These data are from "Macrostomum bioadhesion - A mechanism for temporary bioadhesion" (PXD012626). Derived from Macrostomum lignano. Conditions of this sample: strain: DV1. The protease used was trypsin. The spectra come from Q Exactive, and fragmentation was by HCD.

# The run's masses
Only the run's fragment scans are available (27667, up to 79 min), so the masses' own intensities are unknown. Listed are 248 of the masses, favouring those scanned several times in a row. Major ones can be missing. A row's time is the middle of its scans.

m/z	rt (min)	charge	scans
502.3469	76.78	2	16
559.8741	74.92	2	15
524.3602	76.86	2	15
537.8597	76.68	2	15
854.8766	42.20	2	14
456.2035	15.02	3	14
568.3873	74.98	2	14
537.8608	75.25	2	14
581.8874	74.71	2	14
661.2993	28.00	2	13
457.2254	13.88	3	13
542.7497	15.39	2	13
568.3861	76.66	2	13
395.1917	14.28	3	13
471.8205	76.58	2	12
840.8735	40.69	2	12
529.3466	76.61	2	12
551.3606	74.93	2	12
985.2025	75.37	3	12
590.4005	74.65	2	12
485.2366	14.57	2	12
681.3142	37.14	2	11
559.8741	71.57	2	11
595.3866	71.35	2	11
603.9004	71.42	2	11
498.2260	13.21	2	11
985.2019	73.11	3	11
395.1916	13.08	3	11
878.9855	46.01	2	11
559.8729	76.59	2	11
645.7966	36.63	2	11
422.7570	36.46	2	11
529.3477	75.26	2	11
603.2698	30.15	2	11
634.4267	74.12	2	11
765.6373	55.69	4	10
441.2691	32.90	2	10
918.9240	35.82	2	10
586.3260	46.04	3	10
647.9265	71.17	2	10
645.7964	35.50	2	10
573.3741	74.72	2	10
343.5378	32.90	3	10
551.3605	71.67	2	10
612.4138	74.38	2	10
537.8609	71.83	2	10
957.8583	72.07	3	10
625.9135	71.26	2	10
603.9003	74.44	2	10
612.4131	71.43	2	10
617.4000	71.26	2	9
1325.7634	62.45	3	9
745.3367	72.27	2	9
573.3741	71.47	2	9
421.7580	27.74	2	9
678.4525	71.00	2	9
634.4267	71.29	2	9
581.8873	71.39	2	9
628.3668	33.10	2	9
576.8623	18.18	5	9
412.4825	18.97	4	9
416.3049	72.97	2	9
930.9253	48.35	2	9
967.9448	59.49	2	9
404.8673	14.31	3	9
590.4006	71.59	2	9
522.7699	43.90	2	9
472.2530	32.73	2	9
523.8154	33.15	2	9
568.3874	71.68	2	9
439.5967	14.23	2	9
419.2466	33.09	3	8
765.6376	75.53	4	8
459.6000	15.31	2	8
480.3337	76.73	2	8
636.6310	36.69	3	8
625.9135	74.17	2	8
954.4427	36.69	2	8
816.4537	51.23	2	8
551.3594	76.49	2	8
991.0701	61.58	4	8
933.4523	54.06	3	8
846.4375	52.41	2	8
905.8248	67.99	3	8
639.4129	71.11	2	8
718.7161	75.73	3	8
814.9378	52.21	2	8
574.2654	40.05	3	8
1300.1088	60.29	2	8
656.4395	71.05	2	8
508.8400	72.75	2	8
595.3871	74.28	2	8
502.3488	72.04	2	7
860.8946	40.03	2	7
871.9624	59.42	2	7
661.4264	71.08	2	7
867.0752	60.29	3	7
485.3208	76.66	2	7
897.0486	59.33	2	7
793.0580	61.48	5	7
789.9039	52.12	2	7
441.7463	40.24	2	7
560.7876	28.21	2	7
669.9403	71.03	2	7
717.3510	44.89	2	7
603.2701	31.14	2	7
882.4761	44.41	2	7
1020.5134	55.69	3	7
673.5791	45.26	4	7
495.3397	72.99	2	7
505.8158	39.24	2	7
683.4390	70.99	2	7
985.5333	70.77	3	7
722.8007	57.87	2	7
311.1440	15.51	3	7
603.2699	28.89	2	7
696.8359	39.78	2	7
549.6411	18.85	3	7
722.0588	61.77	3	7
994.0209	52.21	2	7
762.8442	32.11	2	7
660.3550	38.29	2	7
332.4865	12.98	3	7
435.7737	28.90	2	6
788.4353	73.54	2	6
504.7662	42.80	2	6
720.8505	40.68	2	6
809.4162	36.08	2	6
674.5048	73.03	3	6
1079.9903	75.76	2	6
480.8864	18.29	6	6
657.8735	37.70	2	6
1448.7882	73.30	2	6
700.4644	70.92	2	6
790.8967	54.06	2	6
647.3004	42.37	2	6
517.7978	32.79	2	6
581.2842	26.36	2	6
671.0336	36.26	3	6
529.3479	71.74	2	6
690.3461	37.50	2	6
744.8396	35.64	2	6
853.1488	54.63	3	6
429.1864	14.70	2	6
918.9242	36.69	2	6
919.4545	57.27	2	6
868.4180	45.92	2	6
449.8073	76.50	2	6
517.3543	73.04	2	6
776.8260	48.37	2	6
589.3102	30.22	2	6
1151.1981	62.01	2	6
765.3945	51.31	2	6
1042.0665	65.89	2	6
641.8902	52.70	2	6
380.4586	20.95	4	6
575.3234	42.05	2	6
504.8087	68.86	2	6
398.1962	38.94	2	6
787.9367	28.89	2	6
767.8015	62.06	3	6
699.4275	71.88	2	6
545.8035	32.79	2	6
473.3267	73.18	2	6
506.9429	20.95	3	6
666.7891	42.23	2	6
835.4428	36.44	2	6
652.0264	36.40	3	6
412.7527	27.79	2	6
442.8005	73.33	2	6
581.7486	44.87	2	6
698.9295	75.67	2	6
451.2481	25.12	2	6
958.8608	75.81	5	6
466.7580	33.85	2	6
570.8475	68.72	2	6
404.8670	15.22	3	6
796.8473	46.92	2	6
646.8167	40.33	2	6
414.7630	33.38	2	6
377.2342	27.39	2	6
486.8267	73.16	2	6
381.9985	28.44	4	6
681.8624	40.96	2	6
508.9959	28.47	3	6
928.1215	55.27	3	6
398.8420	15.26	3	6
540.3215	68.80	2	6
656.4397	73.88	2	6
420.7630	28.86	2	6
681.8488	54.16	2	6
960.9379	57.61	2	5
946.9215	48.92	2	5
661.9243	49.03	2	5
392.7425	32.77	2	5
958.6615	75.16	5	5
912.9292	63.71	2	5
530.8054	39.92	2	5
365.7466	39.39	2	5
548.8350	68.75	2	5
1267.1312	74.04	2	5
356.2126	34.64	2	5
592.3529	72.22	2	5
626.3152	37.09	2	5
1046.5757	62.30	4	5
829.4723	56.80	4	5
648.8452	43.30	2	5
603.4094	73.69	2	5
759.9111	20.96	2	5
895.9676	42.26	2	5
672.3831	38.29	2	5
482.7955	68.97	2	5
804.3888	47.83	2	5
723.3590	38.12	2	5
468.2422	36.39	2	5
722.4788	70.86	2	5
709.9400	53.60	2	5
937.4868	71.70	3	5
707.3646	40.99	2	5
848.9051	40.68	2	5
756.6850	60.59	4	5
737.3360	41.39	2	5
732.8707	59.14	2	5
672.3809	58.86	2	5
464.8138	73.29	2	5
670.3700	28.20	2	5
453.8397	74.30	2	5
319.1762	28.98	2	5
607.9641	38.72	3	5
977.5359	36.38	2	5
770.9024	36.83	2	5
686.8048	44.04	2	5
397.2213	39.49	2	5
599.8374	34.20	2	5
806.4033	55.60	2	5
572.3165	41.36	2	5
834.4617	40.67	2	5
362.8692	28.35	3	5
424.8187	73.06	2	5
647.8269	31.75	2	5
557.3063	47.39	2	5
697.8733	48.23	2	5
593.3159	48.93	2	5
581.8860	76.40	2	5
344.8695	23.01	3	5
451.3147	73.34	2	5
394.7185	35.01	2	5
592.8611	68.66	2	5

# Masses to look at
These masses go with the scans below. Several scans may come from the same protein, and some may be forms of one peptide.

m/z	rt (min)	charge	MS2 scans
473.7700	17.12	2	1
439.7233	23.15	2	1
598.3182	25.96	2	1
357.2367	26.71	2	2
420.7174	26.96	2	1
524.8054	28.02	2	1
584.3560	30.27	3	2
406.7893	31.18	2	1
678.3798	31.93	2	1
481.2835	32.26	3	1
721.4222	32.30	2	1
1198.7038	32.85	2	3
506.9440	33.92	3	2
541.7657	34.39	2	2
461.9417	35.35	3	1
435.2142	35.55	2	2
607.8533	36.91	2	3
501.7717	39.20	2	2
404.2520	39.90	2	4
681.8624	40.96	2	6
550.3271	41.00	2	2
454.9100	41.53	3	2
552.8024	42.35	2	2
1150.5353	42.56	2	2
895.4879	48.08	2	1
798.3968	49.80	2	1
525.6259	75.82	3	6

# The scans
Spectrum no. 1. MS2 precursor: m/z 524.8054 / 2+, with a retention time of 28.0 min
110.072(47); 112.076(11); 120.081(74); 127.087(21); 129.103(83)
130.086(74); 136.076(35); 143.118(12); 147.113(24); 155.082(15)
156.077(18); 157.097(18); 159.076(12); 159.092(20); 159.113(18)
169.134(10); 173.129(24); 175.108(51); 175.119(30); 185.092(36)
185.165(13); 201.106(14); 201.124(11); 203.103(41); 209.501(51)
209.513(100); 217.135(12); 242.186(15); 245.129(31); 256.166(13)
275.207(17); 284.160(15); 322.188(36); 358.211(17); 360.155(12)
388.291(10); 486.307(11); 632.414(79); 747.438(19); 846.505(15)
Peptide: TTVDPFLKK
Match probability: 0.95
Other possibilities: -
Ion assignments:
110.072(47) (none); 112.076(11) (none); 120.081(74) (immonium F); 127.087(21) (none); 129.103(83) (y1-H2O+)
130.086(74) (y1-NH3+); 136.076(35) (none); 143.118(12) (none); 147.113(24) (y1+); 155.082(15) (none)
156.077(18) (none); 157.097(18) (none); 159.076(12) (none); 159.092(20) (none); 159.113(18) (none)
169.134(10) (none); 173.129(24) (none); 175.108(51) (a2+); 175.119(30) (none); 185.092(36) (b2-H2O+)
185.165(13) (none); 201.106(14) (none); 201.124(11) (none); 203.103(41) (b2+); 209.501(51) (none)
209.513(100) (none); 217.135(12) (none); 242.186(15) (none); 245.129(31) (none); 256.166(13) (none)
275.207(17) (y2+); 284.160(15) (b3-H2O+); 322.188(36) (none); 358.211(17) (int PFL); 360.155(12) (int DPF)
388.291(10) (y3+); 486.307(11) (int PFLK); 632.414(79) (y5+); 747.438(19) (y6+); 846.505(15) (y7+)

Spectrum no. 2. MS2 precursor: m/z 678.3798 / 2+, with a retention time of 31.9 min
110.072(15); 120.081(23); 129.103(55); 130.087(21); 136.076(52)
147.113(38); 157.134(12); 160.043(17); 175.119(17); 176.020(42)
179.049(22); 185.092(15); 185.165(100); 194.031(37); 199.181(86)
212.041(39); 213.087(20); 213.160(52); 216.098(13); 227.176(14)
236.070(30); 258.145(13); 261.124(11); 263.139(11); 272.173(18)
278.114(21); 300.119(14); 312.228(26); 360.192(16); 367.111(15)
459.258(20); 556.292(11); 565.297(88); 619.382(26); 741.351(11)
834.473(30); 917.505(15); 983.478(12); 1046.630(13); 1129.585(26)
Peptide: LIPDSIGRDIEK
Match probability: 0.90
Other possibilities: -
Ion assignments:
110.072(15) (none); 120.081(23) (none); 129.103(55) (y1-H2O+); 130.087(21) (y1-NH3+); 136.076(52) (none)
147.113(38) (y1+); 157.134(12) (none); 160.043(17) (none); 175.119(17) (none); 176.020(42) (none)
179.049(22) (none); 185.092(15) (none); 185.165(100) (none); 194.031(37) (none); 199.181(86) (a2+)
212.041(39) (none); 213.087(20) (none); 213.160(52) (none); 216.098(13) (none); 227.176(14) (b2+)
236.070(30) (none); 258.145(13) (y2-H2O+); 261.124(11) (none); 263.139(11) (none); 272.173(18) (none)
278.114(21) (none); 300.119(14) (int PDS); 312.228(26) (none); 360.192(16) (none); 367.111(15) (none)
459.258(20) (y8++); 556.292(11) (y10-H2O++); 565.297(88) (y10++); 619.382(26) (none); 741.351(11) (none)
834.473(30) (none); 917.505(15) (y8+); 983.478(12) (none); 1046.630(13) (none); 1129.585(26) (y10+)

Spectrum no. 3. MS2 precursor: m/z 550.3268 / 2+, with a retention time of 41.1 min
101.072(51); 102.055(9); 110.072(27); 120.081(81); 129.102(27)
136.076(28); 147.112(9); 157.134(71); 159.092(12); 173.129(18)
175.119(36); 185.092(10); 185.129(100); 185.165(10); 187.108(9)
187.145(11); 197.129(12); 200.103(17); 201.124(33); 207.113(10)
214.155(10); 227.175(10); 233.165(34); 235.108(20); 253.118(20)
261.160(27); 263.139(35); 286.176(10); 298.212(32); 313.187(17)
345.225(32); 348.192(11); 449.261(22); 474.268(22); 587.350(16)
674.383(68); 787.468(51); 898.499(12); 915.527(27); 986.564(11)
Peptide: LAQLSLEGLR
Match probability: 0.99
Other possibilities: -
Ion assignments:
101.072(51) (immonium Q); 102.055(9) (immonium E); 110.072(27) (none); 120.081(81) (none); 129.102(27) (none)
136.076(28) (none); 147.112(9) (none); 157.134(71) (a2+); 159.092(12) (none); 173.129(18) (int LS-CO)
175.119(36) (y1+); 185.092(10) (none); 185.129(100) (b2+); 185.165(10) (none); 187.108(9) (none)
187.145(11) (none); 197.129(12) (none); 200.103(17) (int AQ); 201.124(33) (int LS); 207.113(10) (none)
214.155(10) (none); 227.175(10) (none); 233.165(34) (none); 235.108(20) (none); 253.118(20) (none)
261.160(27) (none); 263.139(35) (none); 286.176(10) (none); 298.212(32) (none); 313.187(17) (b3+)
345.225(32) (y3+); 348.192(11) (none); 449.261(22) (y8-H2O++); 474.268(22) (y4+); 587.350(16) (y5+)
674.383(68) (y6+); 787.468(51) (y7+); 898.499(12) (y8-NH3+); 915.527(27) (y8+); 986.564(11) (y9+)

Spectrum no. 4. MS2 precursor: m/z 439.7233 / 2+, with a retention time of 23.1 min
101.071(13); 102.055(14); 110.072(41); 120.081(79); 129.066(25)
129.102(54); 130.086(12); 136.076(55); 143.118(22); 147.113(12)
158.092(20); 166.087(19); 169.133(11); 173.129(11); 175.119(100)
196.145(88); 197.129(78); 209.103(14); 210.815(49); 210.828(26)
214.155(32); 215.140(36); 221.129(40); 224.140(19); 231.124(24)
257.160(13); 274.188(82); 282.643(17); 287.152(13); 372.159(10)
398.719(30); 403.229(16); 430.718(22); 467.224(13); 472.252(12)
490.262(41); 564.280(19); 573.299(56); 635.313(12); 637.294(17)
Peptide: QLM[+15.9949]SEVR
Match probability: 0.70
Other possibilities: QIM[+15.9949]SEVR (confidence 0.25)
The I/L forms fit the peaks equally well.
Ion assignments under the best match:
101.071(13) (a1+); 102.055(14) (immonium E); 110.072(41) (none); 120.081(79) (none); 129.066(25) (none)
129.102(54) (none); 130.086(12) (none); 136.076(55) (none); 143.118(22) (none); 147.113(12) (none)
158.092(20) (y1-NH3+); 166.087(19) (none); 169.133(11) (none); 173.129(11) (none); 175.119(100) (y1+)
196.145(88) (none); 197.129(78) (none); 209.103(14) (none); 210.815(49) (none); 210.828(26) (none)
214.155(32) (a2+); 215.140(36) (none); 221.129(40) (none); 224.140(19) (b2-H2O+); 231.124(24) (none)
257.160(13) (y2-NH3+); 274.188(82) (y2+); 282.643(17) (none); 287.152(13) (none); 372.159(10) (b3-NH3+)
398.719(30) (none); 403.229(16) (y3+); 430.718(22) (parent-H2O++); 467.224(13) (none); 472.252(12) (y4-H2O+)
490.262(41) (y4+); 564.280(19) (none); 573.299(56) (y5-CH4SO+); 635.313(12) (none); 637.294(17) (y5+)

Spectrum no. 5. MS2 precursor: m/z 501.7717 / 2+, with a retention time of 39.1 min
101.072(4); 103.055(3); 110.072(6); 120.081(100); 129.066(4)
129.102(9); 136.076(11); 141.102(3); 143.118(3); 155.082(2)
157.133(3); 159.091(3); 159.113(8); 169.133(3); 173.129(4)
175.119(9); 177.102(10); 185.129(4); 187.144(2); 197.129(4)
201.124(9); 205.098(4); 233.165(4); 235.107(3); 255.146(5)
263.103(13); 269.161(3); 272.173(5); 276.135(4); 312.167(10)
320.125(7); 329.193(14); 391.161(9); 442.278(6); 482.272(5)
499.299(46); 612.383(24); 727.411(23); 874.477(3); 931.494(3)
Peptide: QFKETPPR
Match probability: 0.50
Other possibilities: -
Ion assignments:
101.072(4) (a1+); 103.055(3) (none); 110.072(6) (none); 120.081(100) (immonium F); 129.066(4) (none)
129.102(9) (none); 136.076(11) (none); 141.102(3) (none); 143.118(3) (none); 155.082(2) (none)
157.133(3) (none); 159.091(3) (none); 159.113(8) (none); 169.133(3) (none); 173.129(4) (none)
175.119(9) (y1+); 177.102(10) (none); 185.129(4) (none); 187.144(2) (none); 197.129(4) (none)
201.124(9) (none); 205.098(4) (none); 233.165(4) (none); 235.107(3) (none); 255.146(5) (y2-NH3+)
263.103(13) (none); 269.161(3) (none); 272.173(5) (y2+); 276.135(4) (b2+); 312.167(10) (none)
320.125(7) (none); 329.193(14) (none); 391.161(9) (none); 442.278(6) (none); 482.272(5) (none)
499.299(46) (none); 612.383(24) (none); 727.411(23) (y6+); 874.477(3) (y7+); 931.494(3) (none)

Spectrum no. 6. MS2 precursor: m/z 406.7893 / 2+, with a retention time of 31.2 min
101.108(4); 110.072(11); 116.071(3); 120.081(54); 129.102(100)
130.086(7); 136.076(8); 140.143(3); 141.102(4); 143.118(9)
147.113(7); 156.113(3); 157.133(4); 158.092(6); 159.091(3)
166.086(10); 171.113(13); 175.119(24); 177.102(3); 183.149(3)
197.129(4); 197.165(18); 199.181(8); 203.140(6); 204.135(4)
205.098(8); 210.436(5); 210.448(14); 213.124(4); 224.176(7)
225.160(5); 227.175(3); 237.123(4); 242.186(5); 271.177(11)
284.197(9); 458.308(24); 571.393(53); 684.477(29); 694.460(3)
Peptide: KLIGLLR
Match probability: 0.95
Other possibilities: -
Ion assignments:
101.108(4) (a1+); 110.072(11) (none); 116.071(3) (none); 120.081(54) (none); 129.102(100) (none)
130.086(7) (none); 136.076(8) (none); 140.143(3) (none); 141.102(4) (none); 143.118(9) (none)
147.113(7) (none); 156.113(3) (none); 157.133(4) (none); 158.092(6) (y1-NH3+); 159.091(3) (none)
166.086(10) (none); 171.113(13) (none); 175.119(24) (y1+); 177.102(3) (none); 183.149(3) (none)
197.129(4) (none); 197.165(18) (none); 199.181(8) (none); 203.140(6) (none); 204.135(4) (none)
205.098(8) (none); 210.436(5) (none); 210.448(14) (none); 213.124(4) (none); 224.176(7) (b2-H2O+)
225.160(5) (b2-NH3+); 227.175(3) (none); 237.123(4) (none); 242.186(5) (b2+); 271.177(11) (y2-NH3+)
284.197(9) (int LIG); 458.308(24) (y4+); 571.393(53) (y5+); 684.477(29) (y6+); 694.460(3) (none)

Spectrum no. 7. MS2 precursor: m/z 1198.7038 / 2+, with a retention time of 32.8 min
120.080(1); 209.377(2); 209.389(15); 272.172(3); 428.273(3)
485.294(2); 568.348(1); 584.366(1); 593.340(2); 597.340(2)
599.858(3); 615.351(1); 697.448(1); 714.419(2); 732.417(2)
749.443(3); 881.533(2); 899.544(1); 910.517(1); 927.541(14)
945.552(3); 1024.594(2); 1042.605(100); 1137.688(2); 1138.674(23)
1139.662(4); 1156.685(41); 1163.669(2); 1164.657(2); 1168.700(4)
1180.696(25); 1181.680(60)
Peptide: unidentified

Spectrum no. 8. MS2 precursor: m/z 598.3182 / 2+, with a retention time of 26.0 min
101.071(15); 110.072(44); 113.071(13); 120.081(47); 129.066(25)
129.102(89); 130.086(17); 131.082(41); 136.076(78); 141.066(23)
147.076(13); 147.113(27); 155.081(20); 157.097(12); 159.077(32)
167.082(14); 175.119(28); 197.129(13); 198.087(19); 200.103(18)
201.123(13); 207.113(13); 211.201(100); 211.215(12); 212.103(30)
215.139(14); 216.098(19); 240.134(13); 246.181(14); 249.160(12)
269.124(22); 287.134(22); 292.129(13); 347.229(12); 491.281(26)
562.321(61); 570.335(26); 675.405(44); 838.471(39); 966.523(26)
Peptide: ASAGAYIASGTVK
Match probability: 0.99
Other possibilities: -
Ion assignments:
101.071(15) (int AG-CO); 110.072(44) (none); 113.071(13) (none); 120.081(47) (none); 129.066(25) (int AG)
129.102(89) (y1-H2O+); 130.086(17) (y1-NH3+); 131.082(41) (a2+); 136.076(78) (immonium Y); 141.066(23) (b2-H2O+)
147.076(13) (none); 147.113(27) (y1+); 155.081(20) (none); 157.097(12) (none); 159.077(32) (b2+)
167.082(14) (none); 175.119(28) (none); 197.129(13) (none); 198.087(19) (int SAG-H2O); 200.103(18) (int AGA)
201.123(13) (int TV); 207.113(13) (none); 211.201(100) (none); 211.215(12) (none); 212.103(30) (b3-H2O+)
215.139(14) (none); 216.098(19) (int SAG); 240.134(13) (none); 246.181(14) (y2+); 249.160(12) (none)
269.124(22) (b4-H2O+); 287.134(22) (b4+); 292.129(13) (int GAY); 347.229(12) (y3+); 491.281(26) (y5+)
562.321(61) (y6+); 570.335(26) (none); 675.405(44) (y7+); 838.471(39) (y8+); 966.523(26) (y10+)

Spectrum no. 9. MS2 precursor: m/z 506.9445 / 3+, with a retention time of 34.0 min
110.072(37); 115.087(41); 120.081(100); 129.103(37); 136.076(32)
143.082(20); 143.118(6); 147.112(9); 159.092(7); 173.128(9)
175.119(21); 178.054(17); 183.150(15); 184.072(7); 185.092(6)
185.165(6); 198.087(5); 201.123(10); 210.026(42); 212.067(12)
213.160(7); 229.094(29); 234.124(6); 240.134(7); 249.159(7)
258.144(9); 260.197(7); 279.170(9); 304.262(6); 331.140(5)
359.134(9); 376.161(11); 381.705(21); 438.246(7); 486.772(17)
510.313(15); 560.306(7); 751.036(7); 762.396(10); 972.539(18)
Peptide: AASGIFPLHDVHVR
Match probability: 0.99
Other possibilities: -
Ion assignments:
110.072(37) (immonium H); 115.087(41) (a2+); 120.081(100) (immonium F); 129.103(37) (none); 136.076(32) (none)
143.082(20) (b2+); 143.118(6) (none); 147.112(9) (none); 159.092(7) (none); 173.128(9) (none)
175.119(21) (y1+); 178.054(17) (none); 183.150(15) (none); 184.072(7) (none); 185.092(6) (none)
185.165(6) (none); 198.087(5) (none); 201.123(10) (none); 210.026(42) (none); 212.067(12) (none)
213.160(7) (none); 229.094(29) (none); 234.124(6) (none); 240.134(7) (int SGI-H2O); 249.159(7) (none)
258.144(9) (int SGI); 260.197(7) (none); 279.170(9) (none); 304.262(6) (none); 331.140(5) (none)
359.134(9) (none); 376.161(11) (none); 381.705(21) (y6++); 438.246(7) (y7++); 486.772(17) (y8++)
510.313(15) (y4+); 560.306(7) (y9++); 751.036(7) (none); 762.396(10) (y6+); 972.539(18) (y8+)

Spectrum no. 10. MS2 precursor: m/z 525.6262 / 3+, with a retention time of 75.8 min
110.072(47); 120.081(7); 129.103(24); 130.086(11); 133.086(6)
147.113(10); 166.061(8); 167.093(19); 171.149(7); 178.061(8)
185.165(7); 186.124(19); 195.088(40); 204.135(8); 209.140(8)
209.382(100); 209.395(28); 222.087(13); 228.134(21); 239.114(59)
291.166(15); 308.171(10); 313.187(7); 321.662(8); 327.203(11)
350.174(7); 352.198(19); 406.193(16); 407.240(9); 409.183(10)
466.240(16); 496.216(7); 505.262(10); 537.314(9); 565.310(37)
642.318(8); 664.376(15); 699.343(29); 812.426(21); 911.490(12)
Peptide: unknown

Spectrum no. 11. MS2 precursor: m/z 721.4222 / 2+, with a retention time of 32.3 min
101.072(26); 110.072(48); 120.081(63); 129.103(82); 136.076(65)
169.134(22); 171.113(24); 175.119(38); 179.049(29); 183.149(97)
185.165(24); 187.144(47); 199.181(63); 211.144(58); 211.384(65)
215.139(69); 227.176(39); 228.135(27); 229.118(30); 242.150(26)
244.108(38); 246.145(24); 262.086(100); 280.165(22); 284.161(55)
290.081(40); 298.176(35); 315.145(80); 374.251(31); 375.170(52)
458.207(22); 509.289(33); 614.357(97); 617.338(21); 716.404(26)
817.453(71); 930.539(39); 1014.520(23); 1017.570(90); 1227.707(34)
Peptide: ITPLSLTVQDKAR
Match probability: 0.99
Other possibilities: -
Ion assignments:
101.072(26) (immonium Q); 110.072(48) (none); 120.081(63) (none); 129.103(82) (none); 136.076(65) (none)
169.134(22) (none); 171.113(24) (none); 175.119(38) (y1+); 179.049(29) (none); 183.149(97) (none)
185.165(24) (none); 187.144(47) (a2+); 199.181(63) (none); 211.144(58) (none); 211.384(65) (none)
215.139(69) (b2+); 227.176(39) (none); 228.135(27) (none); 229.118(30) (none); 242.150(26) (none)
244.108(38) (none); 246.145(24) (none); 262.086(100) (none); 280.165(22) (int PLS-H2O); 284.161(55) (none)
290.081(40) (none); 298.176(35) (int PLS); 315.145(80) (none); 374.251(31) (y3+); 375.170(52) (none)
458.207(22) (none); 509.289(33) (y9++); 614.357(97) (y11++); 617.338(21) (y5+); 716.404(26) (y6+)
817.453(71) (y7+); 930.539(39) (y8+); 1014.520(23) (none); 1017.570(90) (y9+); 1227.707(34) (y11+)

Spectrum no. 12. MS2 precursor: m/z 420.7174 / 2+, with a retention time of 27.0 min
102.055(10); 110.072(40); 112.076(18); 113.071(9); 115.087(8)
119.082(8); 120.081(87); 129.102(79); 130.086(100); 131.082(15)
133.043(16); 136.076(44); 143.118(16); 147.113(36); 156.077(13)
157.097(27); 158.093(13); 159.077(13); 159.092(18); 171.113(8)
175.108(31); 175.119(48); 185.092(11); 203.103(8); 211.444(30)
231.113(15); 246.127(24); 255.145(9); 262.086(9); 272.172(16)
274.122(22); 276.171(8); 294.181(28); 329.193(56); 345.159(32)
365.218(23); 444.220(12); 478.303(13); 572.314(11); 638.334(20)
Peptide: TTC[+57.0215]LAFK
Match probability: 0.99
Other possibilities: -
Ion assignments:
102.055(10) (none); 110.072(40) (none); 112.076(18) (none); 113.071(9) (none); 115.087(8) (none)
119.082(8) (none); 120.081(87) (immonium F); 129.102(79) (y1-H2O+); 130.086(100) (y1-NH3+); 131.082(15) (none)
133.043(16) (immonium C(cam)); 136.076(44) (none); 143.118(16) (none); 147.113(36) (y1+); 156.077(13) (none)
157.097(27) (none); 158.093(13) (none); 159.077(13) (none); 159.092(18) (none); 171.113(8) (none)
175.108(31) (a2+); 175.119(48) (none); 185.092(11) (b2-H2O+); 203.103(8) (b2+); 211.444(30) (none)
231.113(15) (none); 246.127(24) (none); 255.145(9) (none); 262.086(9) (none); 272.172(16) (none)
274.122(22) (none); 276.171(8) (y2-H2O+); 294.181(28) (y2+); 329.193(56) (none); 345.159(32) (int C[+57.0215]LA)
365.218(23) (y3+); 444.220(12) (none); 478.303(13) (y4+); 572.314(11) (none); 638.334(20) (y5+)

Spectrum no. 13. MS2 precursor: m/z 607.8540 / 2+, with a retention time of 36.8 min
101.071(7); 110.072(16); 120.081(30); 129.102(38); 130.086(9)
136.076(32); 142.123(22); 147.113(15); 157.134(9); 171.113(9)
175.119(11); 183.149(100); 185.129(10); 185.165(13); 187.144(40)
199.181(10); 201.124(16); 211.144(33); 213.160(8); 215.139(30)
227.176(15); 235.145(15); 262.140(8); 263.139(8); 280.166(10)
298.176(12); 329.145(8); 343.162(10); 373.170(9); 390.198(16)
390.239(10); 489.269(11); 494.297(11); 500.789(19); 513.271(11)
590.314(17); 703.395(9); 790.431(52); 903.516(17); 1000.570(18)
Compared with scan 11, this peptide measures about 227.14 Da lighter. The peaks in common include that scan's b2+. Shifted by that mass: scan 11's y3+ to 147.113 (y1+ here), y5+ to 390.198 (y3+ here), y6+ to 489.269 (y4+ here), y7+ to 590.314 (y5+ here), y8+ to 703.395 (y6+ here).
Peptide: ITPLSLTVQDK
Match probability: 0.99
Other possibilities: -
Ion assignments:
101.071(7) (immonium Q); 110.072(16) (none); 120.081(30) (none); 129.102(38) (y1-H2O+); 130.086(9) (y1-NH3+)
136.076(32) (none); 142.123(22) (none); 147.113(15) (y1+); 157.134(9) (none); 171.113(9) (none)
175.119(11) (none); 183.149(100) (none); 185.129(10) (none); 185.165(13) (none); 187.144(40) (a2+)
199.181(10) (none); 201.124(16) (none); 211.144(33) (none); 213.160(8) (none); 215.139(30) (b2+)
227.176(15) (none); 235.145(15) (none); 262.140(8) (y2+); 263.139(8) (none); 280.166(10) (int PLS-H2O)
298.176(12) (int PLS); 329.145(8) (none); 343.162(10) (int VQD); 373.170(9) (y3-NH3+); 390.198(16) (y3+)
390.239(10) (none); 489.269(11) (y4+); 494.297(11) (b5-H2O+); 500.789(19) (y9++); 513.271(11) (none)
590.314(17) (y5+); 703.395(9) (y6+); 790.431(52) (y7+); 903.516(17) (y8+); 1000.570(18) (y9+)

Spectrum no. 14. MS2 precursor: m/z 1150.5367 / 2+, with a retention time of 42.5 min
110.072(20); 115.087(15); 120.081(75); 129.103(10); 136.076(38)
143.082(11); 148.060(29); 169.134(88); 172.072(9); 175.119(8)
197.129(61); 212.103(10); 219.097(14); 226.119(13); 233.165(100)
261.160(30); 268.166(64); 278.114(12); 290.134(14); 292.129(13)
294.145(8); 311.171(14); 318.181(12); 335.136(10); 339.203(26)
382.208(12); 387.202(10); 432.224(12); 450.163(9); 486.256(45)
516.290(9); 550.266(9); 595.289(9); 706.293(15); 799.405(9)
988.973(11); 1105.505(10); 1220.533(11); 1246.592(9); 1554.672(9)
Peptide: FIGNYDTANLHYQYNPVAAE
Match probability: 0.90
Other possibilities: -
Ion assignments:
110.072(20) (immonium H); 115.087(15) (int AA-CO); 120.081(75) (immonium F); 129.103(10) (none); 136.076(38) (immonium Y)
143.082(11) (int AA); 148.060(29) (y1+); 169.134(88) (int PV-CO); 172.072(9) (int GN); 175.119(8) (none)
197.129(61) (int PV); 212.103(10) (int NP); 219.097(14) (y2+); 226.119(13) (none); 233.165(100) (a2+)
261.160(30) (b2+); 268.166(64) (int PVA); 278.114(12) (int NY); 290.134(14) (y3+); 292.129(13) (int YQ)
294.145(8) (none); 311.171(14) (int NPV); 318.181(12) (b3+); 335.136(10) (int GNY); 339.203(26) (int PVAA)
382.208(12) (int NPVA); 387.202(10) (none); 432.224(12) (b4+); 450.163(9) (int GNYD); 486.256(45) (y5+)
516.290(9) (none); 550.266(9) (none); 595.289(9) (b5+); 706.293(15) (none); 799.405(9) (none)
988.973(11) (none); 1105.505(10) (none); 1220.533(11) (none); 1246.592(9) (b11+); 1554.672(9) (none)

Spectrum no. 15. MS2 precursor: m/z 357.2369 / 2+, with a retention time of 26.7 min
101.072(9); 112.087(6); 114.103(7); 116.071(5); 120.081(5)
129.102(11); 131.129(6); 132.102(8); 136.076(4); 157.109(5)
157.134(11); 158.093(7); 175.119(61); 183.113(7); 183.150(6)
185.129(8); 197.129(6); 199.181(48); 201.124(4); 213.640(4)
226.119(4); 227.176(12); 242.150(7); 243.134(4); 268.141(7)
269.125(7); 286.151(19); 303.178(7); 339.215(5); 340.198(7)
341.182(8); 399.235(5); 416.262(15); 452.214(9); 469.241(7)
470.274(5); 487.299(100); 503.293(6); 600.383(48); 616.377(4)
Peptide: LLALAGR
Match probability: 0.85
Other possibilities: LLAGLAR (confidence 0.10)
Another sequence also explains some of the peaks.
Ion assignments under the best match:
101.072(9) (none); 112.087(6) (immonium R-NH3); 114.103(7) (none); 116.071(5) (none); 120.081(5) (none)
129.102(11) (none); 131.129(6) (none); 132.102(8) (none); 136.076(4) (none); 157.109(5) (y1-H2O+)
157.134(11) (int LA-CO); 158.093(7) (y1-NH3+); 175.119(61) (y1+); 183.113(7) (none); 183.150(6) (none)
185.129(8) (int LA); 197.129(6) (none); 199.181(48) (a2+); 201.124(4) (none); 213.640(4) (none)
226.119(4) (none); 227.176(12) (b2+); 242.150(7) (int LAG); 243.134(4) (none); 268.141(7) (none)
269.125(7) (none); 286.151(19) (y3-NH3+); 303.178(7) (y3+); 339.215(5) (none); 340.198(7) (none)
341.182(8) (none); 399.235(5) (y4-NH3+); 416.262(15) (y4+); 452.214(9) (none); 469.241(7) (none)
470.274(5) (y5-NH3+); 487.299(100) (y5+); 503.293(6) (none); 600.383(48) (y6+); 616.377(4) (none)

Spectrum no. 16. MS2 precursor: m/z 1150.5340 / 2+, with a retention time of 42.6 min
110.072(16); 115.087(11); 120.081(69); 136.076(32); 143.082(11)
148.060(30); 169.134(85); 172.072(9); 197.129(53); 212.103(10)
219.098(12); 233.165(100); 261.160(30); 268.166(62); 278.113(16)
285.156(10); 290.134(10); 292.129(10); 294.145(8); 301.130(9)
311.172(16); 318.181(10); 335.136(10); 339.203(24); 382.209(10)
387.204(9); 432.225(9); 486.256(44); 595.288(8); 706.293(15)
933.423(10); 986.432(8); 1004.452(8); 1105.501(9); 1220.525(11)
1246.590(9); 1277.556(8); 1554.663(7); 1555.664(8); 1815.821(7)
The same precursor as scan 14 and at about the same time. Recurring here: that scan's b3+, b4+, b5+, b11+, y1+, y2+, y3+ and y5+.
Peptide: FIGNYDTANLHYQYNPVAAE
Match probability: 0.90
Other possibilities: -
Ion assignments:
110.072(16) (immonium H); 115.087(11) (int AA-CO); 120.081(69) (immonium F); 136.076(32) (immonium Y); 143.082(11) (int AA)
148.060(30) (y1+); 169.134(85) (int PV-CO); 172.072(9) (int GN); 197.129(53) (int PV); 212.103(10) (int NP)
219.098(12) (y2+); 233.165(100) (a2+); 261.160(30) (b2+); 268.166(62) (int PVA); 278.113(16) (int NY)
285.156(10) (int IGN); 290.134(10) (y3+); 292.129(10) (int YQ); 294.145(8) (none); 301.130(9) (int HY)
311.172(16) (int NPV); 318.181(10) (b3+); 335.136(10) (int GNY); 339.203(24) (int PVAA); 382.209(10) (int NPVA)
387.204(9) (none); 432.225(9) (b4+); 486.256(44) (y5+); 595.288(8) (b5+); 706.293(15) (none)
933.423(10) (none); 986.432(8) (none); 1004.452(8) (none); 1105.501(9) (none); 1220.525(11) (none)
1246.590(9) (b11+); 1277.556(8) (none); 1554.663(7) (none); 1555.664(8) (none); 1815.821(7) (none)

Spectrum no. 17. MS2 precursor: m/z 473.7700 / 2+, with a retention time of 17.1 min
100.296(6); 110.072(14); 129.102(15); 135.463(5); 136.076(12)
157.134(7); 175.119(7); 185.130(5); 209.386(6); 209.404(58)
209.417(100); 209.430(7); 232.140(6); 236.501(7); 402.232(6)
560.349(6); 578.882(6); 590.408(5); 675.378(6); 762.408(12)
Peptide: LASDSLKGR
Match probability: 0.95
Other possibilities: -
Ion assignments:
100.296(6) (none); 110.072(14) (none); 129.102(15) (none); 135.463(5) (none); 136.076(12) (none)
157.134(7) (a2+); 175.119(7) (y1+); 185.130(5) (b2+); 209.386(6) (none); 209.404(58) (none)
209.417(100) (none); 209.430(7) (none); 232.140(6) (y2+); 236.501(7) (none); 402.232(6) (none)
560.349(6) (y5+); 578.882(6) (none); 590.408(5) (none); 675.378(6) (y6+); 762.408(12) (y7+)

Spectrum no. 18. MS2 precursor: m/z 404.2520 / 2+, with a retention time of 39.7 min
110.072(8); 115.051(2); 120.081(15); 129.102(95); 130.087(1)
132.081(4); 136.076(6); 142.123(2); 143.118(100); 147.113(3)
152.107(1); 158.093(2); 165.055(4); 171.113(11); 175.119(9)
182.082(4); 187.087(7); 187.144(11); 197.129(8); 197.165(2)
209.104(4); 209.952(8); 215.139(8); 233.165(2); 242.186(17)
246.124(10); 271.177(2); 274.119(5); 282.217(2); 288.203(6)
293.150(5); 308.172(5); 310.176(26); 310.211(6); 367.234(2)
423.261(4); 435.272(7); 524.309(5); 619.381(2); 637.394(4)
Peptide: LGLLTYK
Match probability: 0.85
Other possibilities: LGLTLYK (confidence 0.10)
Two adjacent residues could be the other way round.
Ion assignments under the best match:
110.072(8) (none); 115.051(2) (none); 120.081(15) (none); 129.102(95) (y1-H2O+); 130.087(1) (y1-NH3+)
132.081(4) (none); 136.076(6) (immonium Y); 142.123(2) (none); 143.118(100) (a2+); 147.113(3) (y1+)
152.107(1) (none); 158.093(2) (none); 165.055(4) (none); 171.113(11) (b2+); 175.119(9) (none)
182.082(4) (none); 187.087(7) (none); 187.144(11) (none); 197.129(8) (none); 197.165(2) (none)
209.104(4) (none); 209.952(8) (none); 215.139(8) (none); 233.165(2) (none); 242.186(17) (none)
246.124(10) (none); 271.177(2) (none); 274.119(5) (none); 282.217(2) (none); 288.203(6) (none)
293.150(5) (y2-NH3+); 308.172(5) (none); 310.176(26) (y2+); 310.211(6) (none); 367.234(2) (none)
423.261(4) (none); 435.272(7) (none); 524.309(5) (y4+); 619.381(2) (y5-H2O+); 637.394(4) (y5+)

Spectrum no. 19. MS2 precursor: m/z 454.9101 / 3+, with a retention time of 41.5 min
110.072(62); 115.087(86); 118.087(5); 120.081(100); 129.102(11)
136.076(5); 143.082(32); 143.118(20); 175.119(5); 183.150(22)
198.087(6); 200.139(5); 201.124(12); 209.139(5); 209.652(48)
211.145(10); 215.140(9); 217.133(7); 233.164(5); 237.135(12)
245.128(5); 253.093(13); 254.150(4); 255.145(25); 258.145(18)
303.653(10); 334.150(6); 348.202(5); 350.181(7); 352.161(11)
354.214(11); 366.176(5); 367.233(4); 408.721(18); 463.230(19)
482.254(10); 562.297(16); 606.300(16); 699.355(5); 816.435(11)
Compared with scan 9, the neutral mass is about 156.10 Da lighter. Shared peaks include scan 9's b2+. Shifted by that mass, divided by the ion's charge: scan 9's y4+ to 354.214 (y3+ here), y6+ to 606.300 (y5+ here), y6++ to 303.653 (y5++ here), y8+ to 816.435 (y7+ here), y8++ to 408.721 (y7++ here).
Peptide: AASGIFPLHDVHV
Match probability: 0.99
Other possibilities: -
Ion assignments:
110.072(62) (immonium H); 115.087(86) (a2+); 118.087(5) (y1+); 120.081(100) (immonium F); 129.102(11) (none)
136.076(5) (none); 143.082(32) (b2+); 143.118(20) (none); 175.119(5) (none); 183.150(22) (int PL-CO)
198.087(6) (none); 200.139(5) (none); 201.124(12) (none); 209.139(5) (none); 209.652(48) (none)
211.145(10) (int PL); 215.140(9) (none); 217.133(7) (int FP-CO); 233.164(5) (none); 237.135(12) (y2-H2O+)
245.128(5) (int FP); 253.093(13) (int HD); 254.150(4) (none); 255.145(25) (y2+); 258.145(18) (int SGI)
303.653(10) (y5++); 334.150(6) (none); 348.202(5) (int PLH); 350.181(7) (none); 352.161(11) (int HDV)
354.214(11) (y3+); 366.176(5) (int LHD); 367.233(4) (none); 408.721(18) (y7++); 463.230(19) (int PLHD)
482.254(10) (y8++); 562.297(16) (int PLHDV); 606.300(16) (y5+); 699.355(5) (int PLHDVH); 816.435(11) (y7+)

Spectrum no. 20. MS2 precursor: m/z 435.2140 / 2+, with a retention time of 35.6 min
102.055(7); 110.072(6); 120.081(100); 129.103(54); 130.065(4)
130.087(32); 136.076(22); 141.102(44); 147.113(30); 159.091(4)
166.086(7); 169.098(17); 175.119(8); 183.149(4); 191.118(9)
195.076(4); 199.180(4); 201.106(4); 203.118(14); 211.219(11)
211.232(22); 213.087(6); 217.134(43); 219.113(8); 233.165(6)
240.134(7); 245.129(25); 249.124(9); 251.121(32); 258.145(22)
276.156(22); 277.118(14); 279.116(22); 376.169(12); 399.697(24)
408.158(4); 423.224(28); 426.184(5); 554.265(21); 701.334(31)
Peptide: APFMFEK
Match probability: 0.99
Other possibilities: -
Ion assignments:
102.055(7) (immonium E); 110.072(6) (none); 120.081(100) (immonium F); 129.103(54) (y1-H2O+); 130.065(4) (none)
130.087(32) (y1-NH3+); 136.076(22) (none); 141.102(44) (a2+); 147.113(30) (y1+); 159.091(4) (none)
166.086(7) (none); 169.098(17) (b2+); 175.119(8) (none); 183.149(4) (none); 191.118(9) (none)
195.076(4) (none); 199.180(4) (none); 201.106(4) (none); 203.118(14) (none); 211.219(11) (none)
211.232(22) (none); 213.087(6) (none); 217.134(43) (int PF-CO); 219.113(8) (none); 233.165(6) (none)
240.134(7) (none); 245.129(25) (int PF); 249.124(9) (int FE-CO); 251.121(32) (int FM-CO); 258.145(22) (y2-H2O+)
276.156(22) (y2+); 277.118(14) (int FE); 279.116(22) (int FM); 376.169(12) (int PFM); 399.697(24) (y6++)
408.158(4) (int MFE); 423.224(28) (y3+); 426.184(5) (int FMF); 554.265(21) (y4+); 701.334(31) (y5+)

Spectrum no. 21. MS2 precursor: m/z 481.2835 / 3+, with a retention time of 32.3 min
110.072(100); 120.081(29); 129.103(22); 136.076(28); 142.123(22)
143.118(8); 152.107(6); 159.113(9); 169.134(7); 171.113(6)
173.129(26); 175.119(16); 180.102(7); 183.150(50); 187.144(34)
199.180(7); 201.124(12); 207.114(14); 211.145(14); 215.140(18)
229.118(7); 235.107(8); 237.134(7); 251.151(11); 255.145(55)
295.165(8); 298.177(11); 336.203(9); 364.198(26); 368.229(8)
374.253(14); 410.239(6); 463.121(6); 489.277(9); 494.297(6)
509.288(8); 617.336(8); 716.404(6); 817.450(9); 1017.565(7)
Same neutral mass as scan 11, in a different charge state and at about the same time. Recurring here: scan 11's b2+, y1+, y3+, y5+, y6+, y7+, y9+ and y9++.
Peptide: ITPLSLTVQDKAR
Match probability: 0.99
Other possibilities: -
Ion assignments:
110.072(100) (none); 120.081(29) (none); 129.103(22) (none); 136.076(28) (none); 142.123(22) (none)
143.118(8) (none); 152.107(6) (none); 159.113(9) (none); 169.134(7) (none); 171.113(6) (none)
173.129(26) (none); 175.119(16) (y1+); 180.102(7) (none); 183.150(50) (none); 187.144(34) (a2+)
199.180(7) (none); 201.124(12) (none); 207.114(14) (none); 211.145(14) (none); 215.140(18) (b2+)
229.118(7) (none); 235.107(8) (none); 237.134(7) (none); 251.151(11) (none); 255.145(55) (none)
295.165(8) (none); 298.177(11) (int PLS); 336.203(9) (none); 364.198(26) (none); 368.229(8) (none)
374.253(14) (y3+); 410.239(6) (none); 463.121(6) (none); 489.277(9) (y4+); 494.297(6) (b5-H2O+)
509.288(8) (y9++); 617.336(8) (y5+); 716.404(6) (y6+); 817.450(9) (y7+); 1017.565(7) (y9+)

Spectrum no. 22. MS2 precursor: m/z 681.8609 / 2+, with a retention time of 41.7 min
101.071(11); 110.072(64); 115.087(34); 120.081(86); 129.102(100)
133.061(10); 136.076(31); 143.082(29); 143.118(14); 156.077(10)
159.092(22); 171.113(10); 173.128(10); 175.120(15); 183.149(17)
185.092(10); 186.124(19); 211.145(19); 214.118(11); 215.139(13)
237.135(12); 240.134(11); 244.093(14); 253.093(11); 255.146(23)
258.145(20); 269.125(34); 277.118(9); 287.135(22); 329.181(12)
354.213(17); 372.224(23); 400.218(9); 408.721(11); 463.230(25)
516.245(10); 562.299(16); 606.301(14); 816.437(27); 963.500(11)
Same neutral mass as scan 19, in a different charge state and at about the same time. Shared peaks include scan 19's b2+, y2+, y3+, y5+, y7+ and y7++.
Peptide: AASGIFPLHDVHV
Match probability: 0.99
Other possibilities: -
Ion assignments:
101.071(11) (none); 110.072(64) (immonium H); 115.087(34) (a2+); 120.081(86) (immonium F); 129.102(100) (none)
133.061(10) (none); 136.076(31) (none); 143.082(29) (b2+); 143.118(14) (int GI-CO); 156.077(10) (none)
159.092(22) (none); 171.113(10) (int GI); 173.128(10) (none); 175.120(15) (none); 183.149(17) (int PL-CO)
185.092(10) (none); 186.124(19) (none); 211.145(19) (int PL); 214.118(11) (none); 215.139(13) (none)
237.135(12) (y2-H2O+); 240.134(11) (int SGI-H2O); 244.093(14) (none); 253.093(11) (int HD); 255.146(23) (y2+)
258.145(20) (int SGI); 269.125(34) (b4-H2O+); 277.118(9) (none); 287.135(22) (b4+); 329.181(12) (int ASGI)
354.213(17) (y3+); 372.224(23) (a5+); 400.218(9) (b5+); 408.721(11) (y7++); 463.230(25) (int PLHD)
516.245(10) (none); 562.299(16) (int PLHDV); 606.301(14) (y5+); 816.437(27) (y7+); 963.500(11) (y8+)

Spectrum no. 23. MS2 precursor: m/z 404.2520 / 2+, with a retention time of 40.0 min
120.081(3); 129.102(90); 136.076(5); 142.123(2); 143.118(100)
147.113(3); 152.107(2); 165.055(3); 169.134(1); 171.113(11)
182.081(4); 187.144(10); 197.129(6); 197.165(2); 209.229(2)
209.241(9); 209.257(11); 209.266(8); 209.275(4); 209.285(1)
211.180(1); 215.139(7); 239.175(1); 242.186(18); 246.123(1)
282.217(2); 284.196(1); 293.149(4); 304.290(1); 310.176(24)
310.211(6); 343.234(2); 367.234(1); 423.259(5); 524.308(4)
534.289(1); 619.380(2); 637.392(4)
The same precursor as scan 18 and at about the same time. The peaks in common include scan 18's b2+, y1+, y2+, y4+ and y5+.
Peptide: LGLLTYK
Match probability: 0.65
Other possibilities: LGLTLYK (confidence 0.20)
Two adjacent residues could be the other way round.
Ion assignments under the best match:
120.081(3) (none); 129.102(90) (y1-H2O+); 136.076(5) (immonium Y); 142.123(2) (none); 143.118(100) (a2+)
147.113(3) (y1+); 152.107(2) (none); 165.055(3) (none); 169.134(1) (none); 171.113(11) (b2+)
182.081(4) (none); 187.144(10) (int LT-CO); 197.129(6) (int LT-H2O); 197.165(2) (none); 209.229(2) (none)
209.241(9) (none); 209.257(11) (none); 209.266(8) (none); 209.275(4) (none); 209.285(1) (none)
211.180(1) (none); 215.139(7) (int LT); 239.175(1) (none); 242.186(18) (none); 246.123(1) (none)
282.217(2) (none); 284.196(1) (b3+); 293.149(4) (y2-NH3+); 304.290(1) (none); 310.176(24) (y2+)
310.211(6) (none); 343.234(2) (none); 367.234(1) (none); 423.259(5) (none); 524.308(4) (y4+)
534.289(1) (none); 619.380(2) (y5-H2O+); 637.392(4) (y5+)

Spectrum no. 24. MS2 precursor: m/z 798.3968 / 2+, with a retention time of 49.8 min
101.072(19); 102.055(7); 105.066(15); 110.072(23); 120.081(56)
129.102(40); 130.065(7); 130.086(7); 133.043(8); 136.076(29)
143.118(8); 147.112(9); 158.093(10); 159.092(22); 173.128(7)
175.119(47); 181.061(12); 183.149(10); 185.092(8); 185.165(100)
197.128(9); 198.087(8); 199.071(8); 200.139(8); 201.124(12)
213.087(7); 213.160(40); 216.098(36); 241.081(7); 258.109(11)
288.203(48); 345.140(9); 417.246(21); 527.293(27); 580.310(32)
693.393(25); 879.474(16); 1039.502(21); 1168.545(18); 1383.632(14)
Peptide: VLSQEC[+57.0215]WLYELR
Match probability: 0.99
Other possibilities: -
Ion assignments:
101.072(19) (immonium Q); 102.055(7) (immonium E); 105.066(15) (none); 110.072(23) (none); 120.081(56) (none)
129.102(40) (none); 130.065(7) (none); 130.086(7) (none); 133.043(8) (immonium C(cam)); 136.076(29) (immonium Y)
143.118(8) (none); 147.112(9) (none); 158.093(10) (y1-NH3+); 159.092(22) (immonium W); 173.128(7) (int LS-CO)
175.119(47) (y1+); 181.061(12) (none); 183.149(10) (none); 185.092(8) (none); 185.165(100) (a2+)
197.128(9) (none); 198.087(8) (int SQ-H2O); 199.071(8) (none); 200.139(8) (none); 201.124(12) (int LS)
213.087(7) (none); 213.160(40) (b2+); 216.098(36) (int SQ); 241.081(7) (none); 258.109(11) (int QE)
288.203(48) (y2+); 345.140(9) (int SQE); 417.246(21) (y3+); 527.293(27) (none); 580.310(32) (y4+)
693.393(25) (y5+); 879.474(16) (y6+); 1039.502(21) (y7+); 1168.545(18) (y8+); 1383.632(14) (y10+)

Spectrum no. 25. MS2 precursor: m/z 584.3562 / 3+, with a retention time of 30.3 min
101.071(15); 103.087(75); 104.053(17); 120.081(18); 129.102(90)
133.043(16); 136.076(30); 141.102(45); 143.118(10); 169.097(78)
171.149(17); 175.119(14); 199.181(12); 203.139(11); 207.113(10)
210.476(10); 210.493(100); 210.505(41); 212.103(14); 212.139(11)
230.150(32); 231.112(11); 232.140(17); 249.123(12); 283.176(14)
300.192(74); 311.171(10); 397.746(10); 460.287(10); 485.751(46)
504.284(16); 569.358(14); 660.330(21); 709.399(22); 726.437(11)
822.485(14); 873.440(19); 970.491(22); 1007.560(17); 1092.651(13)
Peptide: unknown

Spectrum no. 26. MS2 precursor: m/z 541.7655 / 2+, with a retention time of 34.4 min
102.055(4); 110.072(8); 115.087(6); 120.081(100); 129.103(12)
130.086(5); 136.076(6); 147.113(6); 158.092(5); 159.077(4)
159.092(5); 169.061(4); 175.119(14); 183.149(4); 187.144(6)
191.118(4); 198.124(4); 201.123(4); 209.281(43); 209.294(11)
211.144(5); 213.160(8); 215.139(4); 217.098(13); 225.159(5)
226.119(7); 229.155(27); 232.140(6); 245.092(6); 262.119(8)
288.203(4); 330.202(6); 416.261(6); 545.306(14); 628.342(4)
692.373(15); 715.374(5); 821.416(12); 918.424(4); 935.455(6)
Peptide: FNEFEQLR
Match probability: 0.99
Other possibilities: -
Ion assignments:
102.055(4) (immonium E); 110.072(8) (none); 115.087(6) (none); 120.081(100) (immonium F); 129.103(12) (none)
130.086(5) (none); 136.076(6) (none); 147.113(6) (none); 158.092(5) (y1-NH3+); 159.077(4) (none)
159.092(5) (none); 169.061(4) (none); 175.119(14) (y1+); 183.149(4) (none); 187.144(6) (none)
191.118(4) (none); 198.124(4) (none); 201.123(4) (none); 209.281(43) (none); 209.294(11) (none)
211.144(5) (none); 213.160(8) (none); 215.139(4) (none); 217.098(13) (none); 225.159(5) (none)
226.119(7) (none); 229.155(27) (none); 232.140(6) (none); 245.092(6) (b2-NH3+); 262.119(8) (b2+)
288.203(4) (y2+); 330.202(6) (none); 416.261(6) (y3+); 545.306(14) (y4+); 628.342(4) (none)
692.373(15) (y5+); 715.374(5) (none); 821.416(12) (y6+); 918.424(4) (y7-NH3+); 935.455(6) (y7+)

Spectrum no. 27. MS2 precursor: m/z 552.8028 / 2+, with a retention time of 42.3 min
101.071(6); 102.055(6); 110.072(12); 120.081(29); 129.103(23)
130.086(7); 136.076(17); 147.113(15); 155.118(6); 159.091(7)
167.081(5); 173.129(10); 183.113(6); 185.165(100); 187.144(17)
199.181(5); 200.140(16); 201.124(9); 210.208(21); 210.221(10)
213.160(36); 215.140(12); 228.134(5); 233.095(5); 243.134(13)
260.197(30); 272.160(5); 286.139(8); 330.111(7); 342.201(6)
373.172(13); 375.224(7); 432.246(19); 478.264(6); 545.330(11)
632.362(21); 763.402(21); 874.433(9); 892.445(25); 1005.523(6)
Peptide: VLEMSLGDLK
Match probability: 0.99
Other possibilities: -
Ion assignments:
101.071(6) (none); 102.055(6) (immonium E); 110.072(12) (none); 120.081(29) (none); 129.103(23) (y1-H2O+)
130.086(7) (y1-NH3+); 136.076(17) (none); 147.113(15) (y1+); 155.118(6) (none); 159.091(7) (none)
167.081(5) (none); 173.129(10) (int SL-CO); 183.113(6) (int SL-H2O); 185.165(100) (a2+); 187.144(17) (none)
199.181(5) (none); 200.140(16) (none); 201.124(9) (int SL); 210.208(21) (none); 210.221(10) (none)
213.160(36) (b2+); 215.140(12) (int LE-CO); 228.134(5) (none); 233.095(5) (none); 243.134(13) (int LE)
260.197(30) (y2+); 272.160(5) (none); 286.139(8) (int LGD); 330.111(7) (none); 342.201(6) (b3+)
373.172(13) (int SLGD); 375.224(7) (y3+); 432.246(19) (y4+); 478.264(6) (none); 545.330(11) (y5+)
632.362(21) (y6+); 763.402(21) (y7+); 874.433(9) (y8-H2O+); 892.445(25) (y8+); 1005.523(6) (y9+)

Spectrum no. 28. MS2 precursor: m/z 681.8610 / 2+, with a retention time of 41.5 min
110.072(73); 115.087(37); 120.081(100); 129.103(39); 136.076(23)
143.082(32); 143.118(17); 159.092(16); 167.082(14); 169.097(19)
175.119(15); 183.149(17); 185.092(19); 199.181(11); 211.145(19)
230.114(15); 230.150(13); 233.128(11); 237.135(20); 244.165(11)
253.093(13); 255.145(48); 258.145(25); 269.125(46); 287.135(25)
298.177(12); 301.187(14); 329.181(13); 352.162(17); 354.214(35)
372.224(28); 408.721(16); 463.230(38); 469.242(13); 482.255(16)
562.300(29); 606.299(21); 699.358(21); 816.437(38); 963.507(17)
The same precursor as scan 22 and at about the same time. Recurring here: scan 22's b2+, b4+, y2+, y3+, y5+, y7+, y7++ and y8+.
Peptide: AASGIFPLHDVHV
Match probability: 0.99
Other possibilities: -
Ion assignments:
110.072(73) (immonium H); 115.087(37) (a2+); 120.081(100) (immonium F); 129.103(39) (none); 136.076(23) (none)
143.082(32) (b2+); 143.118(17) (none); 159.092(16) (none); 167.082(14) (none); 169.097(19) (none)
175.119(15) (none); 183.149(17) (int PL-CO); 185.092(19) (none); 199.181(11) (none); 211.145(19) (int PL)
230.114(15) (b3+); 230.150(13) (none); 233.128(11) (none); 237.135(20) (y2-H2O+); 244.165(11) (none)
253.093(13) (int HD); 255.145(48) (y2+); 258.145(25) (int SGI); 269.125(46) (b4-H2O+); 287.135(25) (b4+)
298.177(12) (none); 301.187(14) (none); 329.181(13) (int ASGI); 352.162(17) (int HDV); 354.214(35) (y3+)
372.224(28) (none); 408.721(16) (y7++); 463.230(38) (int PLHD); 469.242(13) (y4+); 482.255(16) (y8++)
562.300(29) (int PLHDV); 606.299(21) (y5+); 699.358(21) (int PLHDVH); 816.437(38) (y7+); 963.507(17) (y8+)

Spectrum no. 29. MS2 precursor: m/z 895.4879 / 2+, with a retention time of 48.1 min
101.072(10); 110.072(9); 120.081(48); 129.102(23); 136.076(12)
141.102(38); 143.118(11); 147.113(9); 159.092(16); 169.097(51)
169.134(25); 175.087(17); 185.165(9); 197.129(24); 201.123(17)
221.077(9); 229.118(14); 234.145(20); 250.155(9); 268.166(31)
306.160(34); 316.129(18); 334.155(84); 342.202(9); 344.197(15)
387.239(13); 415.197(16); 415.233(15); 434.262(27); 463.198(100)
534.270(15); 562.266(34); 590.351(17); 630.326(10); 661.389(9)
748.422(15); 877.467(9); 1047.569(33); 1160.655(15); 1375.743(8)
Peptide: APVFSQLGLESAGVSLSK
Match probability: 0.99
Other possibilities: -
Ion assignments:
101.072(10) (immonium Q); 110.072(9) (none); 120.081(48) (immonium F); 129.102(23) (y1-H2O+); 136.076(12) (none)
141.102(38) (a2+); 143.118(11) (none); 147.113(9) (y1+); 159.092(16) (none); 169.097(51) (b2+)
169.134(25) (int PV-CO); 175.087(17) (none); 185.165(9) (none); 197.129(24) (int PV); 201.123(17) (int SL)
221.077(9) (none); 229.118(14) (none); 234.145(20) (y2+); 250.155(9) (b3-H2O+); 268.166(31) (b3+)
306.160(34) (none); 316.129(18) (none); 334.155(84) (none); 342.202(9) (none); 344.197(15) (int PVF)
387.239(13) (a4+); 415.197(16) (none); 415.233(15) (b4+); 434.262(27) (y4+); 463.198(100) (none)
534.270(15) (none); 562.266(34) (none); 590.351(17) (y6+); 630.326(10) (b6+); 661.389(9) (y7+)
748.422(15) (y8+); 877.467(9) (y9+); 1047.569(33) (y11+); 1160.655(15) (y12+); 1375.743(8) (y14+)

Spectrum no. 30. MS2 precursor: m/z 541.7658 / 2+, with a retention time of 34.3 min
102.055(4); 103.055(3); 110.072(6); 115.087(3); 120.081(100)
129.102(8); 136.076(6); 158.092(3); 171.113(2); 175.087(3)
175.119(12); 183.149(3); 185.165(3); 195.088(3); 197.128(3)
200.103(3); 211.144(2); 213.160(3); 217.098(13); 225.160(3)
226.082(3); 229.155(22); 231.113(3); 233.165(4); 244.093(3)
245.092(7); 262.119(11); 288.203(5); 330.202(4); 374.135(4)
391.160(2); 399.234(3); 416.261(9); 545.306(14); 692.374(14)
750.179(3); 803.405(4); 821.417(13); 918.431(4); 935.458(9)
The same precursor as scan 26 and at about the same time. Shared peaks include scan 26's b2+, y1+, y2+, y3+, y4+, y5+, y6+ and y7+.
Peptide: FNEFEQLR
Match probability: 0.99
Other possibilities: -
Ion assignments:
102.055(4) (immonium E); 103.055(3) (none); 110.072(6) (none); 115.087(3) (none); 120.081(100) (immonium F)
129.102(8) (none); 136.076(6) (none); 158.092(3) (y1-NH3+); 171.113(2) (none); 175.087(3) (none)
175.119(12) (y1+); 183.149(3) (none); 185.165(3) (none); 195.088(3) (none); 197.128(3) (none)
200.103(3) (none); 211.144(2) (none); 213.160(3) (none); 217.098(13) (none); 225.160(3) (none)
226.082(3) (int NE-H2O); 229.155(22) (none); 231.113(3) (none); 233.165(4) (none); 244.093(3) (int NE)
245.092(7) (b2-NH3+); 262.119(11) (b2+); 288.203(5) (y2+); 330.202(4) (none); 374.135(4) (b3-NH3+)
391.160(2) (b3+); 399.234(3) (y3-NH3+); 416.261(9) (y3+); 545.306(14) (y4+); 692.374(14) (y5+)
750.179(3) (none); 803.405(4) (y6-H2O+); 821.417(13) (y6+); 918.431(4) (y7-NH3+); 935.458(9) (y7+)

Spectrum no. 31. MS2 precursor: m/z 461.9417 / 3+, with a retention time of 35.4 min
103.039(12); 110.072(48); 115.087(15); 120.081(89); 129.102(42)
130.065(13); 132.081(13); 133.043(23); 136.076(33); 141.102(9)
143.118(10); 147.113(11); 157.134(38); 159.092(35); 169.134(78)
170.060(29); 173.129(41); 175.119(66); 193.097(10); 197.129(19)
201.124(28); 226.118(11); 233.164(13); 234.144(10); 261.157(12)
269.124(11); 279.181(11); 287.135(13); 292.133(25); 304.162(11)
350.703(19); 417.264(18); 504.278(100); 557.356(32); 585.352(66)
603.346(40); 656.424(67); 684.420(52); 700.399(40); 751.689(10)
Peptide: FIRPAVPVSLER
Match probability: 0.99
Other possibilities: -
Ion assignments:
103.039(12) (none); 110.072(48) (none); 115.087(15) (none); 120.081(89) (immonium F); 129.102(42) (none)
130.065(13) (none); 132.081(13) (none); 133.043(23) (none); 136.076(33) (none); 141.102(9) (none)
143.118(10) (none); 147.113(11) (none); 157.134(38) (none); 159.092(35) (none); 169.134(78) (int VP-CO)
170.060(29) (none); 173.129(41) (int SL-CO); 175.119(66) (y1+); 193.097(10) (none); 197.129(19) (int VP)
201.124(28) (int SL); 226.118(11) (none); 233.164(13) (a2+); 234.144(10) (none); 261.157(12) (b2+)
269.124(11) (none); 279.181(11) (none); 287.135(13) (y2-NH3+); 292.133(25) (none); 304.162(11) (y2+)
350.703(19) (y6++); 417.264(18) (b3+); 504.278(100) (y4+); 557.356(32) (a5+); 585.352(66) (b5+)
603.346(40) (y5+); 656.424(67) (a6+); 684.420(52) (b6+); 700.399(40) (y6+); 751.689(10) (none)

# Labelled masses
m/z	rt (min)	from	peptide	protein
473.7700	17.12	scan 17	LASDSLKGR	40S ribosomal protein S3a (A0A267GAM0)
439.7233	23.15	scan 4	QLM[+15.9949]SEVR (I or L uncertain)	EF-hand domain-containing protein (A0A267H2Z4)
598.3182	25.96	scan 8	ASAGAYIASGTVK	proteasome endopeptidase complex (A0A267DC85)
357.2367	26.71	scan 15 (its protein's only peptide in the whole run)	LLALAGR	Alpha-galactosidase (A0A1I8ILI3) (rests on one peptide)
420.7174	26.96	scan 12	TTC[+57.0215]LAFK	proteasome endopeptidase complex (A0A267DC85)
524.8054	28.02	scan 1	TTVDPFLKK	40S ribosomal protein S3a (A0A267GAM0)
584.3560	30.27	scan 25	unlabelled	-
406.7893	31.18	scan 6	KLIGLLR	thioredoxin-disulfide reductase (NADPH) (A0A1I8FY67)
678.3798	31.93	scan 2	LIPDSIGRDIEK	40S ribosomal protein S3a (A0A267GAM0)
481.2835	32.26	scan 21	ITPLSLTVQDKAR	protein-disulfide reductase (A0A1I8GLE2)
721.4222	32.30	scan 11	ITPLSLTVQDKAR	protein-disulfide reductase (A0A1I8GLE2)
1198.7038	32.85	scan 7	unlabelled	-
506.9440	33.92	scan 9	AASGIFPLHDVHVR	40S ribosomal protein S3a (A0A267GAM0)
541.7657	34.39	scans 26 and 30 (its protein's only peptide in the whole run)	FNEFEQLR	RWD domain-containing protein (A0A267EQ14) (rests on one peptide)
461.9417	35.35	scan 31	FIRPAVPVSLER	thioredoxin-disulfide reductase (NADPH) (A0A1I8FY67)
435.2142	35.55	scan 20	APFMFEK	40S ribosomal protein S3a (A0A267GAM0)
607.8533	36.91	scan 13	ITPLSLTVQDK	protein-disulfide reductase (A0A1I8GLE2)
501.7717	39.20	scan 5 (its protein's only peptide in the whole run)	QFKETPPR (uncertain)	Transcriptional regulator ICP22 homolog (A0A1I8FD48), if the peptide is right (rests on one peptide)
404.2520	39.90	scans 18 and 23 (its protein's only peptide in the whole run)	LGLLTYK	Dolichyl-P-Glc:Glc(2)Man(9)GlcNAc(2)-PP-dolichol alpha-1,2-glucosyltransferase (A0A1I8H9S4) (rests on one peptide)
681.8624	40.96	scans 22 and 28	AASGIFPLHDVHV	40S ribosomal protein S3a (A0A267GAM0)
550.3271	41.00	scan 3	LAQLSLEGLR	EF-hand domain-containing protein (A0A267H2Z4)
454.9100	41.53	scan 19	AASGIFPLHDVHV	40S ribosomal protein S3a (A0A267GAM0)
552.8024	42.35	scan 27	VLEMSLGDLK	40S ribosomal protein S3a (A0A267GAM0)
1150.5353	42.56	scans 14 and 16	FIGNYDTANLHYQYNPVAAE	proteasome endopeptidase complex (A0A267DC85)
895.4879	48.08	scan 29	APVFSQLGLESAGVSLSK	thioredoxin-disulfide reductase (NADPH) (A0A1I8FY67)
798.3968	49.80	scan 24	VLSQEC[+57.0215]WLYELR	proteasome endopeptidase complex (A0A267DC85)
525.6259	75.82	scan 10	unlabelled	-

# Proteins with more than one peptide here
- Scans 1, 2, 9, 17, 19, 20, 22, 27 and 28: 7 peptides of 40S ribosomal protein S3a (BOX15_Mlig032962g1, A0A267GAM0). These scans cover residues 19-27, 34-40, 56-74 and 188-213 of its 264 residues.
- Scans 3 and 4: 2 peptides of EF-hand domain-containing protein (BOX15_Mlig027993g1, A0A267H2Z4). These scans cover residues 68-74 and 101-110 of its 172 residues.
- Scans 6, 29 and 31: 3 peptides of thioredoxin-disulfide reductase (NADPH) (A0A1I8FY67). These scans cover residues 175-181, 426-437 and 475-492 of its 681 residues.
- Scans 8, 12, 14, 16 and 24: 4 peptides of proteasome endopeptidase complex (BOX15_Mlig028649g3, A0A267DC85). These scans cover residues 63-69, 82-94, 120-131 and 248-267 of its 267 residues.
- Scans 11, 13 and 21: 2 peptides of protein-disulfide reductase (A0A1I8GLE2). These scans cover residues 5-17 of its 143 residues.